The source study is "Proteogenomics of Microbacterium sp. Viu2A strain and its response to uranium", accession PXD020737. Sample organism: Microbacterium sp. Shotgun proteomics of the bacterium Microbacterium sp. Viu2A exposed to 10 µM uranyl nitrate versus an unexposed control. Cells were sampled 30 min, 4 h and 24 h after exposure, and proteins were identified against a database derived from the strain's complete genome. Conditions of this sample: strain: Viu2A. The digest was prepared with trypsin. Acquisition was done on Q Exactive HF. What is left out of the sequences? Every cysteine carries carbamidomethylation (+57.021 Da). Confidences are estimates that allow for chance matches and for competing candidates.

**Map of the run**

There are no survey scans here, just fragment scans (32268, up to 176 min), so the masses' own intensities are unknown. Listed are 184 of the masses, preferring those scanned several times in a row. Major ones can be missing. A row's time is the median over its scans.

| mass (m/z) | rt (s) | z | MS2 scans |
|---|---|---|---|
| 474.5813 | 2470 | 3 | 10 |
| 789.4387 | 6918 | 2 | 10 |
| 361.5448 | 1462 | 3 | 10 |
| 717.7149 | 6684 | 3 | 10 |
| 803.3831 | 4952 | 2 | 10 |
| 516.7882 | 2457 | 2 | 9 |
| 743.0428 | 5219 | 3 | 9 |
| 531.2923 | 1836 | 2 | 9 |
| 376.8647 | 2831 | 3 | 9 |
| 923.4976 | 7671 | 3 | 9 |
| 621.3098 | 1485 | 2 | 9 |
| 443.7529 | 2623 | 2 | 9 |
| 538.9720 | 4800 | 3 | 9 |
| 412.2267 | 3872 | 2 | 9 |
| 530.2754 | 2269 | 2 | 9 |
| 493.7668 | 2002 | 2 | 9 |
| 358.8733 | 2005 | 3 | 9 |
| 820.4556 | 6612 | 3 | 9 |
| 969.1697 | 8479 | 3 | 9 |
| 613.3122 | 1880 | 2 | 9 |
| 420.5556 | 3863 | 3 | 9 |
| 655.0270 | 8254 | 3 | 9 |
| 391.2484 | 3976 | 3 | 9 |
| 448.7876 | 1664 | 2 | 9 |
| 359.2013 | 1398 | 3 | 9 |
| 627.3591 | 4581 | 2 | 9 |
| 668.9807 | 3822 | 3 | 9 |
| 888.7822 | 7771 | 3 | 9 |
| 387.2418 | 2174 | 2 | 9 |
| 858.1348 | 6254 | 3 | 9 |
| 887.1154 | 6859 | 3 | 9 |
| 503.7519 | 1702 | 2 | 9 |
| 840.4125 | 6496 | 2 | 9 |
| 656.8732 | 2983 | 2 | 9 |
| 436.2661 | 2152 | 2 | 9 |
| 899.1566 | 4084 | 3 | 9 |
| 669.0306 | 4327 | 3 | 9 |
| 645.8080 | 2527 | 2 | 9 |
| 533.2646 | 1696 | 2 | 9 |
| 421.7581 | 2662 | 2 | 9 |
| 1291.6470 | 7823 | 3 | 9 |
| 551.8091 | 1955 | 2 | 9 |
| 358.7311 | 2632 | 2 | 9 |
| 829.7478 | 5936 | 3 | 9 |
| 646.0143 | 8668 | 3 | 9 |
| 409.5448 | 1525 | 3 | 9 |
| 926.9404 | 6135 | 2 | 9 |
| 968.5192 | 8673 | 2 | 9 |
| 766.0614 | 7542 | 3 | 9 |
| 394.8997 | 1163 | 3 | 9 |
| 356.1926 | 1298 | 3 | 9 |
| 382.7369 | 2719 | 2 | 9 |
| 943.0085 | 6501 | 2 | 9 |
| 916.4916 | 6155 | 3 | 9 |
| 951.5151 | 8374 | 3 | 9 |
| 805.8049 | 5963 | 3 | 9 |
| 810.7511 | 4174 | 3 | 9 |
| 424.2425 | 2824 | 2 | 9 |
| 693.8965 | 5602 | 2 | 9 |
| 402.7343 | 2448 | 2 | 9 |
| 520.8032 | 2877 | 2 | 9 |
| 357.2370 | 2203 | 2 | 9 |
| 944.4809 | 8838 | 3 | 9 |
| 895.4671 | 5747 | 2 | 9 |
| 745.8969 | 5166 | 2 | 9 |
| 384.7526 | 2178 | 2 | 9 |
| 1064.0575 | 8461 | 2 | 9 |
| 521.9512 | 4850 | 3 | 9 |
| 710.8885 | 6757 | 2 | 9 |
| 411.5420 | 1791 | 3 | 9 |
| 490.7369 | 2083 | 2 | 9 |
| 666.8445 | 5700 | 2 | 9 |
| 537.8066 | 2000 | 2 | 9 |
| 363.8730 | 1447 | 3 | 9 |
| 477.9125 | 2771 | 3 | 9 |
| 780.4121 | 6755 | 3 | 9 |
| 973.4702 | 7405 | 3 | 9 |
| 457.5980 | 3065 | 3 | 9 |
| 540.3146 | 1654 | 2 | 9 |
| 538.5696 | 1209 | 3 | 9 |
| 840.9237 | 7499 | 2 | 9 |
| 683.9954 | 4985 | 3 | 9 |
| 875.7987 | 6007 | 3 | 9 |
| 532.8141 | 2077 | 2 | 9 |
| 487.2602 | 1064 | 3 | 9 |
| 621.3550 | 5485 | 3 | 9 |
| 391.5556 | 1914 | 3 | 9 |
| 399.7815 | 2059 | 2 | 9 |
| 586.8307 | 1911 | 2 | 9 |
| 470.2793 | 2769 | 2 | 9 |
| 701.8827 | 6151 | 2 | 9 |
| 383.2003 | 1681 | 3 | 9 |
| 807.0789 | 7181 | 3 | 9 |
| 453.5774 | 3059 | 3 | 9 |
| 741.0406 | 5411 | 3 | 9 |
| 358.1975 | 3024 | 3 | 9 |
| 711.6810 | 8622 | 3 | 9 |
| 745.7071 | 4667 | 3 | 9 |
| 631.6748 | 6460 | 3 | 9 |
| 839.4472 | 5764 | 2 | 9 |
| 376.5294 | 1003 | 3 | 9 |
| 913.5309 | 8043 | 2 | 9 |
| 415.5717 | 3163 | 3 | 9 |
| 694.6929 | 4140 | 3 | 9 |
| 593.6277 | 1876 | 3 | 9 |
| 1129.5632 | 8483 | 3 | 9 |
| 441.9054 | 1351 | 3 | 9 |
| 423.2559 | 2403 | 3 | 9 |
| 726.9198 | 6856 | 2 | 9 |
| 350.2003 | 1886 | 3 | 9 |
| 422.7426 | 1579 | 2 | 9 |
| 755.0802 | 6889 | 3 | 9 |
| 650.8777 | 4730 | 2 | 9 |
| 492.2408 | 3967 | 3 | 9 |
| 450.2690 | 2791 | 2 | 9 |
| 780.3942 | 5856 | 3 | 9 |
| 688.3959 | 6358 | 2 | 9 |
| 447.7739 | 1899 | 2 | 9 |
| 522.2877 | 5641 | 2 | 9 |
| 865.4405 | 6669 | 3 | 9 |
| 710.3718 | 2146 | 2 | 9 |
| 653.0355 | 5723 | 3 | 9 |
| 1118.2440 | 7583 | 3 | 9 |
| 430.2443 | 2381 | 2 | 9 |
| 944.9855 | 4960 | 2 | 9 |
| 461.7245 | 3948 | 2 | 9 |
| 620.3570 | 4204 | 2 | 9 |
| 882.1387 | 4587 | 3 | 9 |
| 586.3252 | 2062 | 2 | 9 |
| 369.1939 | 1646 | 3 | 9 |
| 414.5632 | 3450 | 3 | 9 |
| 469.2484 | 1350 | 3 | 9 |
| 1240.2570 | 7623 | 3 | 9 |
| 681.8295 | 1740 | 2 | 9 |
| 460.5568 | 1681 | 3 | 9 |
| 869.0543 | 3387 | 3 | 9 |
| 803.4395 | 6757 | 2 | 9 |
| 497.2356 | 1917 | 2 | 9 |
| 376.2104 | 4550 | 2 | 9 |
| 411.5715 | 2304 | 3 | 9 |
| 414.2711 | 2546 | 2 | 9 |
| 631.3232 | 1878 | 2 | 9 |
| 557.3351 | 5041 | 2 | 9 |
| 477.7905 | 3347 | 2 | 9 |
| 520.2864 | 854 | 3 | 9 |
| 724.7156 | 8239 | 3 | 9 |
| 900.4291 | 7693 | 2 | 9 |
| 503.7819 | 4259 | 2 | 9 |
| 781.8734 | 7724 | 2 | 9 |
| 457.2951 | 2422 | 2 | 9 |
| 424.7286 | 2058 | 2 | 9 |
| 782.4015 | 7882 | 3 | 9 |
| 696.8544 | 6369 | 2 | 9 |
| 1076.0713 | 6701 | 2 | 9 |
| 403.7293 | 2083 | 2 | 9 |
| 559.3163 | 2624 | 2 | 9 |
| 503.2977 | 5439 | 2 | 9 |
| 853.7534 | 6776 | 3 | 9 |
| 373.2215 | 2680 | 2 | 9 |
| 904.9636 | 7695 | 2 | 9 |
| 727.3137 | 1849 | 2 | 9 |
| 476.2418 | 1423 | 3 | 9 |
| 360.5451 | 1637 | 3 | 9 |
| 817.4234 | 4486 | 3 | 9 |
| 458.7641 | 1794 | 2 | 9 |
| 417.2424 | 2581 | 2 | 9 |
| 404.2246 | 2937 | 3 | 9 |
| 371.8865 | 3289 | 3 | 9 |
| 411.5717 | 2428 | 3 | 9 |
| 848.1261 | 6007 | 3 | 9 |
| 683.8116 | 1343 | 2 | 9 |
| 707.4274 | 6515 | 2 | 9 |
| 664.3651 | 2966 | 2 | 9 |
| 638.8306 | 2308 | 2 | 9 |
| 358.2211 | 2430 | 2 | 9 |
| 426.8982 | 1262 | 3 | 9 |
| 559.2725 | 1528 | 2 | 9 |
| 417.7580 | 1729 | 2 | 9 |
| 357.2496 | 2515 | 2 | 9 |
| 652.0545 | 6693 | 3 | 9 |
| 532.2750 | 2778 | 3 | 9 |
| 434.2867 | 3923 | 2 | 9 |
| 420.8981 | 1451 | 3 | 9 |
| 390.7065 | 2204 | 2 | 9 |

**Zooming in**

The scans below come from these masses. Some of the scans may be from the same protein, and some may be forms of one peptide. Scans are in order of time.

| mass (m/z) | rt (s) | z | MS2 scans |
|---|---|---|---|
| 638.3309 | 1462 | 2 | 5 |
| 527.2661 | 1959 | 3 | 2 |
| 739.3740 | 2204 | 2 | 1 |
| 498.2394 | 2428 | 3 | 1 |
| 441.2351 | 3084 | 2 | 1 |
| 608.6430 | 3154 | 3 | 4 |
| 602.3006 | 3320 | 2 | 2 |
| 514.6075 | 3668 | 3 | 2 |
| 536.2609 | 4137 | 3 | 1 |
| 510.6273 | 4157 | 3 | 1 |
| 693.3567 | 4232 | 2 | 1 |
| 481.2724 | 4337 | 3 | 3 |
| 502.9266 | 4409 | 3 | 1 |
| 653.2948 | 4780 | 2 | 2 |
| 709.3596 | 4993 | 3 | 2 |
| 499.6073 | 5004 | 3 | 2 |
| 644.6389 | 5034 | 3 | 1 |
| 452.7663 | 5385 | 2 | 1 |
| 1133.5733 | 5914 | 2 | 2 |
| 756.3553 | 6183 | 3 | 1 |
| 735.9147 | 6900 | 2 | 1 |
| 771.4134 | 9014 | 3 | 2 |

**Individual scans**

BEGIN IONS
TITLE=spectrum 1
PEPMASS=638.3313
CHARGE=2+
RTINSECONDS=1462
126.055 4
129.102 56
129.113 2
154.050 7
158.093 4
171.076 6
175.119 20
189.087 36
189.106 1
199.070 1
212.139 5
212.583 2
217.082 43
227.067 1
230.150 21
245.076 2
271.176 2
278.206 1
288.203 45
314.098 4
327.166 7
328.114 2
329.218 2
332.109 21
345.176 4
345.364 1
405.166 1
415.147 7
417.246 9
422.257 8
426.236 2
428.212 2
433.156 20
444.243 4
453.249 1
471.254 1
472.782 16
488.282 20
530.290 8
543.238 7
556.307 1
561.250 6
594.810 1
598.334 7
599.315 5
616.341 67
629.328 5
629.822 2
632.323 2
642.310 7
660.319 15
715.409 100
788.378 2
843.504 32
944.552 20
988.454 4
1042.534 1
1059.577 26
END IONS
Matched peaks:
mz,ion
175.119,y_1 +R
288.203,y_2 +L
417.246,y_3 +E
488.282,y_4 +A
616.341,y_5 +Q
715.409,y_6 +V
843.504,y_7 +K
422.257,y_7++
944.552,y_8 +T
472.782,y_8++
1059.577,y_9 +D
530.290,y_9++
594.810,y_10++ +E
217.082,b_2 +SE
332.109,b_3 +D
433.156,b_4 +T
561.250,b_5 +K
660.319,b_6 +V
788.378,b_7 +Q
988.454,b_9 +AE
158.093,y_1-NH3
271.176,y_2-NH3
471.254,y_4-NH3
598.334,y_5-H2O
599.315,y_5-NH3
199.070,b_2-H2O
314.098,b_3-H2O
415.147,b_4-H2O
543.238,b_5-H2O
642.310,b_6-H2O
189.087,a_2
632.323,a_6
629.328,p-H2O++
629.822,p-NH3++
212.139,internal TK-H2O
227.067,internal ED-H2O
230.150,internal TK
245.076,internal ED
327.166,internal DTK-H2O
329.218,internal TKV
345.176,internal DTK
428.212,internal VQAE
444.243,internal DTKV
129.113,immonium R
Shortlist:
1) SEDTKVQAELR: 0.99
From: Large ribosomal subunit protein bL25 (rplY, A0A4Y4B805, Microbacterium maritypicum)

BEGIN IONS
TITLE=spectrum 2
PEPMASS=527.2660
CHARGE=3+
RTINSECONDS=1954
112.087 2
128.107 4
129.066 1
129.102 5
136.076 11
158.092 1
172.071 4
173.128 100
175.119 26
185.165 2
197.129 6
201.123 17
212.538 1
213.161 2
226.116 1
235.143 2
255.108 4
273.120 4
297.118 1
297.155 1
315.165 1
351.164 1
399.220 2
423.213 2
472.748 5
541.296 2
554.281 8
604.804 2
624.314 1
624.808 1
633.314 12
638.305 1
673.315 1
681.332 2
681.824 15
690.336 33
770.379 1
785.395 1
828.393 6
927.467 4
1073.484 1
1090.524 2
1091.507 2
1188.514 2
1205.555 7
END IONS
Matched peaks:
mz,ion
175.119,y_1 +R
423.213,y_7++
472.748,y_8++ +V
554.281,y_9++ +Y
604.804,y_10++ +T
633.314,y_11++ +G
690.336,y_12++ +N
201.123,b_2 +SL
315.165,b_3 +N
158.092,y_1-NH3
273.120,y_2-NH3
828.393,y_7-NH3
927.467,y_8-NH3
1090.524,y_9-NH3
624.314,y_11-H2O++
681.332,y_12-H2O++
681.824,y_12-NH3++
297.155,b_3-H2O
173.128,a_2
172.071,internal NG
112.087,immonium R-NH3
136.076,immonium Y
Shortlist:
1) SLNGTYVNGERVDR: 0.99
From: FHA domain-containing protein (NMQ05_07060, A0ACD4B9E2, Microbacterium maritypicum)

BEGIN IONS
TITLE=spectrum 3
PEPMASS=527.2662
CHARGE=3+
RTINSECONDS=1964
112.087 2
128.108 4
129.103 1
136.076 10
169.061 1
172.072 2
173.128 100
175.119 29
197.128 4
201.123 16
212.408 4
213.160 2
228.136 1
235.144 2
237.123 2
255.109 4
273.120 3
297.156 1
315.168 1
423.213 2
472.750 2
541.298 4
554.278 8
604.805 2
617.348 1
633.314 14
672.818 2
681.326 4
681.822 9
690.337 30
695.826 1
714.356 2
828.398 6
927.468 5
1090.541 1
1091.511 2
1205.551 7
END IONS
The same precursor as scan 2 and at about the same time. Shared peaks include scan 2's b_3, y_1, y_7++, y_8++, y_9++, y_10++, y_11++ and y_12++.
Matched peaks:
mz,ion
175.119,y_1 +R
423.213,y_7++
472.750,y_8++ +V
554.278,y_9++ +Y
604.805,y_10++ +T
633.314,y_11++ +G
690.337,y_12++ +N
201.123,b_2 +SL
315.168,b_3 +N
273.120,y_2-NH3
714.356,y_6-NH3
828.398,y_7-NH3
927.468,y_8-NH3
1090.541,y_9-NH3
681.326,y_12-H2O++
681.822,y_12-NH3++
297.156,b_3-H2O
173.128,a_2
172.072,internal NG
228.136,internal LN
112.087,immonium R-NH3
136.076,immonium Y
Shortlist:
1) SLNGTYVNGERVDR: 0.99
From: FHA domain-containing protein (NMQ05_07060, A0ACD4B9E2, Microbacterium maritypicum)

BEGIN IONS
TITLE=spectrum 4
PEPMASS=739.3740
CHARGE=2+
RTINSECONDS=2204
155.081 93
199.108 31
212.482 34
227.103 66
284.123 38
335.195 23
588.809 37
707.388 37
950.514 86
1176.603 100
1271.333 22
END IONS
Matched peaks:
mz,ion
335.195,y_3 +STK
707.388,y_7
950.514,y_10 +SGV
1176.603,y_12 +PE
588.809,y_12++
155.081,b_2-H2O
284.123,b_3-H2O
199.108,internal EP-CO
227.103,internal EP
Shortlist:
1) ATEPESGVTTGISTK: 0.90
From: APC family permease (PWF71_13450, A0AAJ5V9Y1, Microbacterium maritypicum)

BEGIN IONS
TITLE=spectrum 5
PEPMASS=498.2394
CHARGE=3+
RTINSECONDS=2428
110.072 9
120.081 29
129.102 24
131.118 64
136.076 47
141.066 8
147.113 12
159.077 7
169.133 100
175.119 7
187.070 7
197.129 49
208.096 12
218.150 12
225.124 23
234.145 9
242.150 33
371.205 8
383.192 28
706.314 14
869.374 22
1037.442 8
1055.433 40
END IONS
Matched peaks:
mz,ion
147.113,y_1 +K
234.145,y_2 +S
371.205,y_3 +H
706.314,y_6 +GDY
869.374,y_7 +Y
1055.433,y_9 +AD
242.150,b_2 +LQ
129.102,y_1-H2O
1037.442,y_9-H2O
225.124,b_2-NH3
383.192,internal PVAD
110.072,immonium H
136.076,immonium Y
Shortlist:
1) LQPVADYGDYHSK: 0.99
From: Sugar ABC transporter substrate-binding protein (PWF71_01650, A0AAJ5VBV9, Microbacterium maritypicum)

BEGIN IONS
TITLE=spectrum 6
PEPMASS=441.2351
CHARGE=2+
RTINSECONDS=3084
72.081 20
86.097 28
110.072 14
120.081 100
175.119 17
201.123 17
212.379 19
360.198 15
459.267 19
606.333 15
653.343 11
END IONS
Matched peaks:
mz,ion
175.119,y_1 +R
360.198,y_3 +QG
459.267,y_4 +V
606.333,y_5 +F
72.081,immonium V
120.081,immonium F
Shortlist:
1) AGFFVQGR: 0.99
From: Sugar ABC transporter substrate-binding protein (PWF71_01650, A0AAJ5VBV9, Microbacterium maritypicum)

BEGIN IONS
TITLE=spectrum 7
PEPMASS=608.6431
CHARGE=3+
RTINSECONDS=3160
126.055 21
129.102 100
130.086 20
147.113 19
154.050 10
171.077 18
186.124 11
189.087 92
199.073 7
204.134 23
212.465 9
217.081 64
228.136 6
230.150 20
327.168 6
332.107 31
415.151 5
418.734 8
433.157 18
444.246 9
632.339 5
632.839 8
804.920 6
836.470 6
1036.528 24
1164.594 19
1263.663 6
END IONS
Against scan 1, this peptide measures about 548.26 Da heavier. Recurring here: that scan's b_2, b_3 and b_4. Shifted by that mass: scan 1's y_2 to 836.470 (y_7 here), y_4 to 1036.528 (y_9 here), y_5 to 1164.594 (y_10 here), y_6 to 1263.663 (y_11 here).
Matched peaks:
mz,ion
147.113,y_1 +K
204.134,y_2 +G
836.470,y_7
418.734,y_7++
1036.528,y_9 +AE
1164.594,y_10 +Q
1263.663,y_11 +V
632.339,y_11++
217.081,b_2 +SE
332.107,b_3 +D
433.157,b_4 +T
129.102,y_1-H2O
130.086,y_1-NH3
186.124,y_2-H2O
199.073,b_2-H2O
415.151,b_4-H2O
189.087,a_2
228.136,internal VQ
230.150,internal TK
444.246,internal DTKV
Shortlist:
1) SEDTKVQAELRESFGK: 0.99
From: Large ribosomal subunit protein bL25 (rplY, A0A4Y4B805, Microbacterium maritypicum)

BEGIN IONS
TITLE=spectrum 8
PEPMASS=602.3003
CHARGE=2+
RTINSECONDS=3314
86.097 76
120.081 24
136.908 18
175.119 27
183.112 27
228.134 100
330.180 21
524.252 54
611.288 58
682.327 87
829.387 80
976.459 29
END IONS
Matched peaks:
mz,ion
175.119,y_1 +R
524.252,y_4 +PHD
611.288,y_5 +S
682.327,y_6 +A
829.387,y_7 +F
976.459,y_8 +F
228.134,b_2 +LN
86.097,immonium L/I
120.081,immonium F
Shortlist:
1) LNFFASPHDR: 0.99
From: FHA domain-containing protein (NMQ05_07060, A0ACD4B9E2, Microbacterium maritypicum)

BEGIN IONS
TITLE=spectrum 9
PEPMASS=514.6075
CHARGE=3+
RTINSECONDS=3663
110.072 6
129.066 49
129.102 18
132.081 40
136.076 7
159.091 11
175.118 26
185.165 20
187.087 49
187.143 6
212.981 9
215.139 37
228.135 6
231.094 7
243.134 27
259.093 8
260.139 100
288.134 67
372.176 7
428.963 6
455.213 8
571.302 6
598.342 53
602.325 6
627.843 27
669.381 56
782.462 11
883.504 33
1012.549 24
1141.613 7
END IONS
Matched peaks:
mz,ion
175.118,y_1 +R
598.342,y_5
669.381,y_6 +A
782.462,y_7 +L
883.504,y_8 +T
1012.549,y_9 +E
571.302,y_10++ +E
627.843,y_11++ +L
288.134,b_2 +TW
260.139,a_2
129.066,internal AG
187.143,internal TL-CO
215.139,internal TL
243.134,internal LE
259.093,internal EE
372.176,internal LEE
110.072,immonium H
159.091,immonium W
Shortlist:
1) TWLEETLAGHTKR: 0.99
From: ATP-dependent Clp protease proteolytic subunit (NMQ05_07520, A0ACD4BAA0, Microbacterium maritypicum)

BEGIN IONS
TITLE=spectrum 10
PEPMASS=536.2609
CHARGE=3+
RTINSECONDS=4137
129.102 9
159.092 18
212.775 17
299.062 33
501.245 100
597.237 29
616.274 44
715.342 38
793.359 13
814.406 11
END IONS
Matched peaks:
mz,ion
501.245,y_3 +YRY
616.274,y_4 +D
715.342,y_5 +V
814.406,y_6 +V
597.237,b_5
793.359,b_7 +PV
159.092,immonium W
Shortlist:
1) WSDHAPVVVDYRY: 0.90
From: Exodeoxyribonuclease III (F6W70_15105, A0AAD3ZYR8, Microbacterium maritypicum)

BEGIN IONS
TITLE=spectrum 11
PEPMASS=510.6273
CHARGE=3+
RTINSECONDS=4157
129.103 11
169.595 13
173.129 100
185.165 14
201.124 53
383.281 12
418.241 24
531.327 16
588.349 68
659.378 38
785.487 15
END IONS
Matched peaks:
mz,ion
418.241,y_4
531.327,y_5 +L
588.349,y_6 +G
201.124,b_2 +TV
173.129,a_2
Shortlist:
1) TVVLAGATSAAGLATAR: 0.90
From: SDR family oxidoreductase (F6W70_02640, A0AAD3X320, Microbacterium maritypicum)

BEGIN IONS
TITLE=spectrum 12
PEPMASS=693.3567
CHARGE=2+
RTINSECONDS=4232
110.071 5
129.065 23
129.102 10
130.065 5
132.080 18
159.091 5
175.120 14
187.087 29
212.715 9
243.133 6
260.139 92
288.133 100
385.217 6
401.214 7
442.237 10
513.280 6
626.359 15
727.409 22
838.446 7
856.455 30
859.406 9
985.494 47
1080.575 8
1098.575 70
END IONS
Compared with scan 9, the neutral mass is about 156.10 Da lighter. Recurring here: that scan's b_2. Moved by the same mass: scan 9's y_5 to 442.237 (y_4 here), y_6 to 513.280 (y_5 here), y_7 to 626.359 (y_6 here), y_8 to 727.409 (y_7 here), y_9 to 856.455 (y_8 here).
Matched peaks:
mz,ion
385.217,y_3 +HTK
442.237,y_4 +G
513.280,y_5 +A
626.359,y_6 +L
727.409,y_7 +T
856.455,y_8 +E
985.494,y_9 +E
1098.575,y_10 +L
288.133,b_2 +TW
401.214,b_3 +L
129.102,y_1-H2O
838.446,y_8-H2O
1080.575,y_10-H2O
260.139,a_2
129.065,internal AG
243.133,internal LE
110.071,immonium H
159.091,immonium W
Shortlist:
1) TWLEETLAGHTK: 0.99
From: ATP-dependent Clp protease proteolytic subunit (NMQ05_07520, A0ACD4BAA0, Microbacterium maritypicum)

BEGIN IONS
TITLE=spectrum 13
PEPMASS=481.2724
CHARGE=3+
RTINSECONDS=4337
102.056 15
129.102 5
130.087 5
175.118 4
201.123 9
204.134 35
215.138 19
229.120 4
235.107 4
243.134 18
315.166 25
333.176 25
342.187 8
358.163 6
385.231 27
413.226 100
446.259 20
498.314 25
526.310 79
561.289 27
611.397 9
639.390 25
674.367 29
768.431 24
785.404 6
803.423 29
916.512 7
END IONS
Matched peaks:
mz,ion
204.134,y_2 +GK
333.176,y_3 +E
446.259,y_4 +I
561.289,y_5 +D
674.367,y_6 +L
803.423,y_7 +E
916.512,y_8 +L
342.187,b_3 +RAN
413.226,b_4 +A
526.310,b_5 +L
639.390,b_6 +L
768.431,b_7 +E
129.102,y_1-H2O
130.087,y_1-NH3
315.166,y_3-H2O
785.404,y_7-H2O
385.231,a_4
498.314,a_5
611.397,a_6
215.138,internal LE-CO
243.134,internal LE
102.056,immonium E
Shortlist:
1) RANALLELDIEGK: 0.99
From: Large ribosomal subunit protein bL25 (rplY, A0A4Y4B805, Microbacterium maritypicum)

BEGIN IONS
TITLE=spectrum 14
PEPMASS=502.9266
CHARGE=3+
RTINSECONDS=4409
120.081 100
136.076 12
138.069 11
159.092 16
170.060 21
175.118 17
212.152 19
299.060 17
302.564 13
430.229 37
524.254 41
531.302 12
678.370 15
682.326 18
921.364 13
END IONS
Relative to scan 8, this peptide measures about 303.17 Da heavier. The peaks in common include scan 8's y_1, y_4 and y_6. Moved by the same mass: scan 8's b_2 to 531.302 (b_4 here).
Matched peaks:
mz,ion
175.118,y_1 +R
524.254,y_4 +PHD
682.326,y_6 +AS
531.302,b_4
678.370,b_5 +F
120.081,immonium F
Shortlist:
1) FRLNFFASPHDR: 0.90
From: FHA domain-containing protein (NMQ05_07060, A0ACD4B9E2, Microbacterium maritypicum)

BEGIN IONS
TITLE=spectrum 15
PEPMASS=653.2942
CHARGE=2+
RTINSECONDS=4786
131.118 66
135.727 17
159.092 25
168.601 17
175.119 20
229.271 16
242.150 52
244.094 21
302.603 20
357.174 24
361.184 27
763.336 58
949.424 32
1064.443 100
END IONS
Matched peaks:
mz,ion
175.119,y_1 +R
361.184,y_3 +AD
763.336,y_6 +WTD
949.424,y_7 +W
1064.443,y_8 +D
242.150,b_2 +LQ
357.174,b_3 +D
244.094,internal QD
159.092,immonium W
Shortlist:
1) LQDWWTDADR: 0.99
From: Peptidase M13 (F6W70_01225, A0AAD3X4Q1, Microbacterium maritypicum)

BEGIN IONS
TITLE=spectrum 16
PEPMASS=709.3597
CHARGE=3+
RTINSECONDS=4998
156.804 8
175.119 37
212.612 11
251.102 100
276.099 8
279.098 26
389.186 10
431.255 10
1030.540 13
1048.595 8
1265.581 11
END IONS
Matched peaks:
mz,ion
175.119,y_1 +R
431.255,y_7++
279.098,b_2 +DY
1265.581,b_11
1030.540,y_9-NH3
251.102,a_2
Shortlist:
1) DYSSLEIDRADLFGNVRR: 0.60
From: Peptidase M13 (F6W70_01225, A0AAD3X4Q1, Microbacterium maritypicum), if the peptide is right

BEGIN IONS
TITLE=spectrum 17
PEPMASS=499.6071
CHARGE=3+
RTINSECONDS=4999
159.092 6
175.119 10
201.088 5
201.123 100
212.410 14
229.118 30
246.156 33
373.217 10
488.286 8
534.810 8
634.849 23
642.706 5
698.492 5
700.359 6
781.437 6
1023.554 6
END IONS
Matched peaks:
mz,ion
175.119,y_1 +R
246.156,y_2 +A
488.286,y_4 +LE
700.359,y_6 +PD
534.810,y_9++ +LVR
634.849,y_11++ +AE
229.118,b_2 +DL
201.123,a_2
201.088,internal AE
Shortlist:
1) DLAELVRPDLEAR: 0.99
From: GTPase Obg (obgE, A0AAJ5VDY9, Microbacterium maritypicum)

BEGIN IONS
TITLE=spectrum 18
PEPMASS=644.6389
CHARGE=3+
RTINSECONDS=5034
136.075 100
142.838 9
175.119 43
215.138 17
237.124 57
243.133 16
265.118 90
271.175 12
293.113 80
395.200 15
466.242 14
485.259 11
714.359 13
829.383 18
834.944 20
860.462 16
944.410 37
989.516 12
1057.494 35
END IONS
Matched peaks: nothing assigned
Shortlist: no confident match

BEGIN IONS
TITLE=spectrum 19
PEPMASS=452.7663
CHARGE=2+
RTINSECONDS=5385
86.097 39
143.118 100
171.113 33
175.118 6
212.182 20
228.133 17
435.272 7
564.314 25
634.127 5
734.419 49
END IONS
Matched peaks:
mz,ion
175.118,y_1 +R
435.272,y_3 +FL
564.314,y_4 +E
734.419,y_6 +GL
171.113,b_2 +GL
228.133,b_3 +G
143.118,a_2
86.097,immonium L/I
Shortlist:
1) GLGLEFLR: 0.99
From: GTPase Obg (obgE, A0AAJ5VDY9, Microbacterium maritypicum)

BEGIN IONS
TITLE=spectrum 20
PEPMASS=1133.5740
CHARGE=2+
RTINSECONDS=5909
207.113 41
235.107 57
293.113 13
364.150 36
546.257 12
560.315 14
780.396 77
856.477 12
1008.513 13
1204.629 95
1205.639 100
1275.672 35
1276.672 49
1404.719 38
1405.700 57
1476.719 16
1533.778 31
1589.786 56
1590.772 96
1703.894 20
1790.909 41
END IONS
Matched peaks:
mz,ion
560.315,y_5
780.396,y_7 +GY
1008.513,y_9 +ID
1204.629,y_11 +PV
1275.672,y_12 +A
1404.719,y_13 +E
1589.786,y_16 +GGA
235.107,b_2 +AY
364.150,b_3 +E
546.257,b_5-H2O
207.113,a_2
293.113,internal YE
1205.639,y_11 isotope
1276.672,y_12 isotope
Shortlist:
1) AYELSLGGAEAPVIDGYTGVQR: 0.90
From: Peptidase M13 (F6W70_01225, A0AAD3X4Q1, Microbacterium maritypicum)

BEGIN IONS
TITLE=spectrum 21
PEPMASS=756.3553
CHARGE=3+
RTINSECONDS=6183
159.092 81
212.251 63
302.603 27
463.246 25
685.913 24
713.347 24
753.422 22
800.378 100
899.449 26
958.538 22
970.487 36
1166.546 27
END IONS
Matched peaks:
mz,ion
463.246,y_5
713.347,y_7 +SY
800.378,y_8 +S
899.449,y_9 +V
970.487,y_10 +A
1166.546,b_10
159.092,y_3-H2O++
Shortlist:
1) ALPFHAPMDWMAVSSYGASTK: 0.90
From: Hypoxanthine phosphoribosyltransferase (hpt, A0ACD4B724, Microbacterium maritypicum)

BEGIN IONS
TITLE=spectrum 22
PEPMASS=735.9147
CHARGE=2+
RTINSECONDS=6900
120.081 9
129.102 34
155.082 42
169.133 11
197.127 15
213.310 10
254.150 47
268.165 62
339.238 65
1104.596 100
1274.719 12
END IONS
Matched peaks:
mz,ion
1104.596,y_10
1274.719,y_12 +GL
197.127,b_2 +VP
254.150,b_3 +G
129.102,y_1-H2O
169.133,a_2
155.082,internal PG
268.165,internal PGL
120.081,immonium F
Shortlist:
1) VPGLPTAIADEFLK: 0.60
From: Sugar ABC transporter substrate-binding protein (PWF71_01650, A0AAJ5VBV9, Microbacterium maritypicum), if the peptide is right

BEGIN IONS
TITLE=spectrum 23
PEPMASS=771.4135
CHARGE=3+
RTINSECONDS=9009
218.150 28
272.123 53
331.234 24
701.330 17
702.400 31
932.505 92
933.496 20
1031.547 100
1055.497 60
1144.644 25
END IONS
Matched peaks:
mz,ion
218.150,y_2 +AK
331.234,y_3 +L
702.400,y_6 +EEI
1144.644,y_10
272.123,b_3 +AAE
1055.497,b_10
Shortlist:
1) AAEIQDDLAQILVTEEEILAK: 0.90
From: Hypoxanthine phosphoribosyltransferase (hpt, A0ACD4B724, Microbacterium maritypicum)

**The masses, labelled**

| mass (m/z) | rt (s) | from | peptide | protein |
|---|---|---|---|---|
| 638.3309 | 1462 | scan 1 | SEDTKVQAELR | rplY |
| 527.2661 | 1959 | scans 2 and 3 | SLNGTYVNGERVDR | FHA domain-containing protein (A0ACD4B9E2) |
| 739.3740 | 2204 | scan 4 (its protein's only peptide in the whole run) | ATEPESGVTTGISTK | APC family permease (A0AAJ5V9Y1) (rests on one peptide) |
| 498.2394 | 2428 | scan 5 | LQPVADYGDYHSK | Sugar ABC transporter substrate-binding protein (A0AAJ5VBV9) |
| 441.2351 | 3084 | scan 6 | AGFFVQGR | Sugar ABC transporter substrate-binding protein (A0AAJ5VBV9) |
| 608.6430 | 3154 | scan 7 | SEDTKVQAELRESFGK | rplY |
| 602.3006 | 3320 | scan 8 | LNFFASPHDR | FHA domain-containing protein (A0ACD4B9E2) |
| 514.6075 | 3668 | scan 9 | TWLEETLAGHTKR | ATP-dependent Clp protease proteolytic subunit (A0ACD4BAA0) |
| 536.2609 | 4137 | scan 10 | WSDHAPVVVDYRY | Exodeoxyribonuclease III (A0AAD3ZYR8) |
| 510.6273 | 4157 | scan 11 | TVVLAGATSAAGLATAR | SDR family oxidoreductase (A0AAD3X320) |
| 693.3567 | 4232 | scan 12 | TWLEETLAGHTK | ATP-dependent Clp protease proteolytic subunit (A0ACD4BAA0) |
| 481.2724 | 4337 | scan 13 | RANALLELDIEGK | rplY |
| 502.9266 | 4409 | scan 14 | FRLNFFASPHDR | FHA domain-containing protein (A0ACD4B9E2) |
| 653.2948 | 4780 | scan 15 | LQDWWTDADR | Peptidase M13 (A0AAD3X4Q1) |
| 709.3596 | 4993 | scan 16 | DYSSLEIDRADLFGNVRR (uncertain) | Peptidase M13 (A0AAD3X4Q1), if the peptide is right |
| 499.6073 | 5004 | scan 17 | DLAELVRPDLEAR | obgE |
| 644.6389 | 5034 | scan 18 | unlabelled | - |
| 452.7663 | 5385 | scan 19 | GLGLEFLR | obgE |
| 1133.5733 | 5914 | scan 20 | AYELSLGGAEAPVIDGYTGVQR | Peptidase M13 (A0AAD3X4Q1) |
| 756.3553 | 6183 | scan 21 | ALPFHAPMDWMAVSSYGASTK | hpt |
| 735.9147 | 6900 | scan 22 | VPGLPTAIADEFLK (uncertain) | Sugar ABC transporter substrate-binding protein (A0AAJ5VBV9), if the peptide is right |
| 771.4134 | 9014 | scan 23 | AAEIQDDLAQILVTEEEILAK | hpt |

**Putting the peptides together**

- Scans 1, 7 and 13: 3 peptides of Large ribosomal subunit protein bL25 (rplY, A0A4Y4B805, Microbacterium maritypicum). These scans cover residues 2-17 and 56-68 of its 203 residues.
- Scans 2, 3, 8 and 14: 3 peptides of FHA domain-containing protein (NMQ05_07060, A0ACD4B9E2, Microbacterium maritypicum). These scans cover residues 118-131 and 145-156 of its 161 residues.
- Scans 5 and 6: 2 peptides of Sugar ABC transporter substrate-binding protein (PWF71_01650, A0AAJ5VBV9, Microbacterium maritypicum). These scans cover residues 76-88 and 281-288 of its 437 residues. Scan 22 may belong here too.
- Scans 9 and 12: 2 peptides of ATP-dependent Clp protease proteolytic subunit (NMQ05_07520, A0ACD4BAA0, Microbacterium maritypicum). These scans cover residues 165-177 of its 213 residues.
- Scans 15 and 20: 2 peptides of Peptidase M13 (F6W70_01225, A0AAD3X4Q1, Microbacterium maritypicum). These scans cover residues 507-516 and 566-587 of its 654 residues. Scan 16 may belong here too.
- Scans 17 and 19: 2 peptides of GTPase Obg (obgE, A0AAJ5VDY9, Microbacterium maritypicum). These scans cover residues 225-232 and 297-309 of its 499 residues.
- Scans 21 and 23: 2 peptides of Hypoxanthine phosphoribosyltransferase (hpt, A0ACD4B724, Microbacterium maritypicum). These scans cover residues 3-23 and 59-79 of its 183 residues.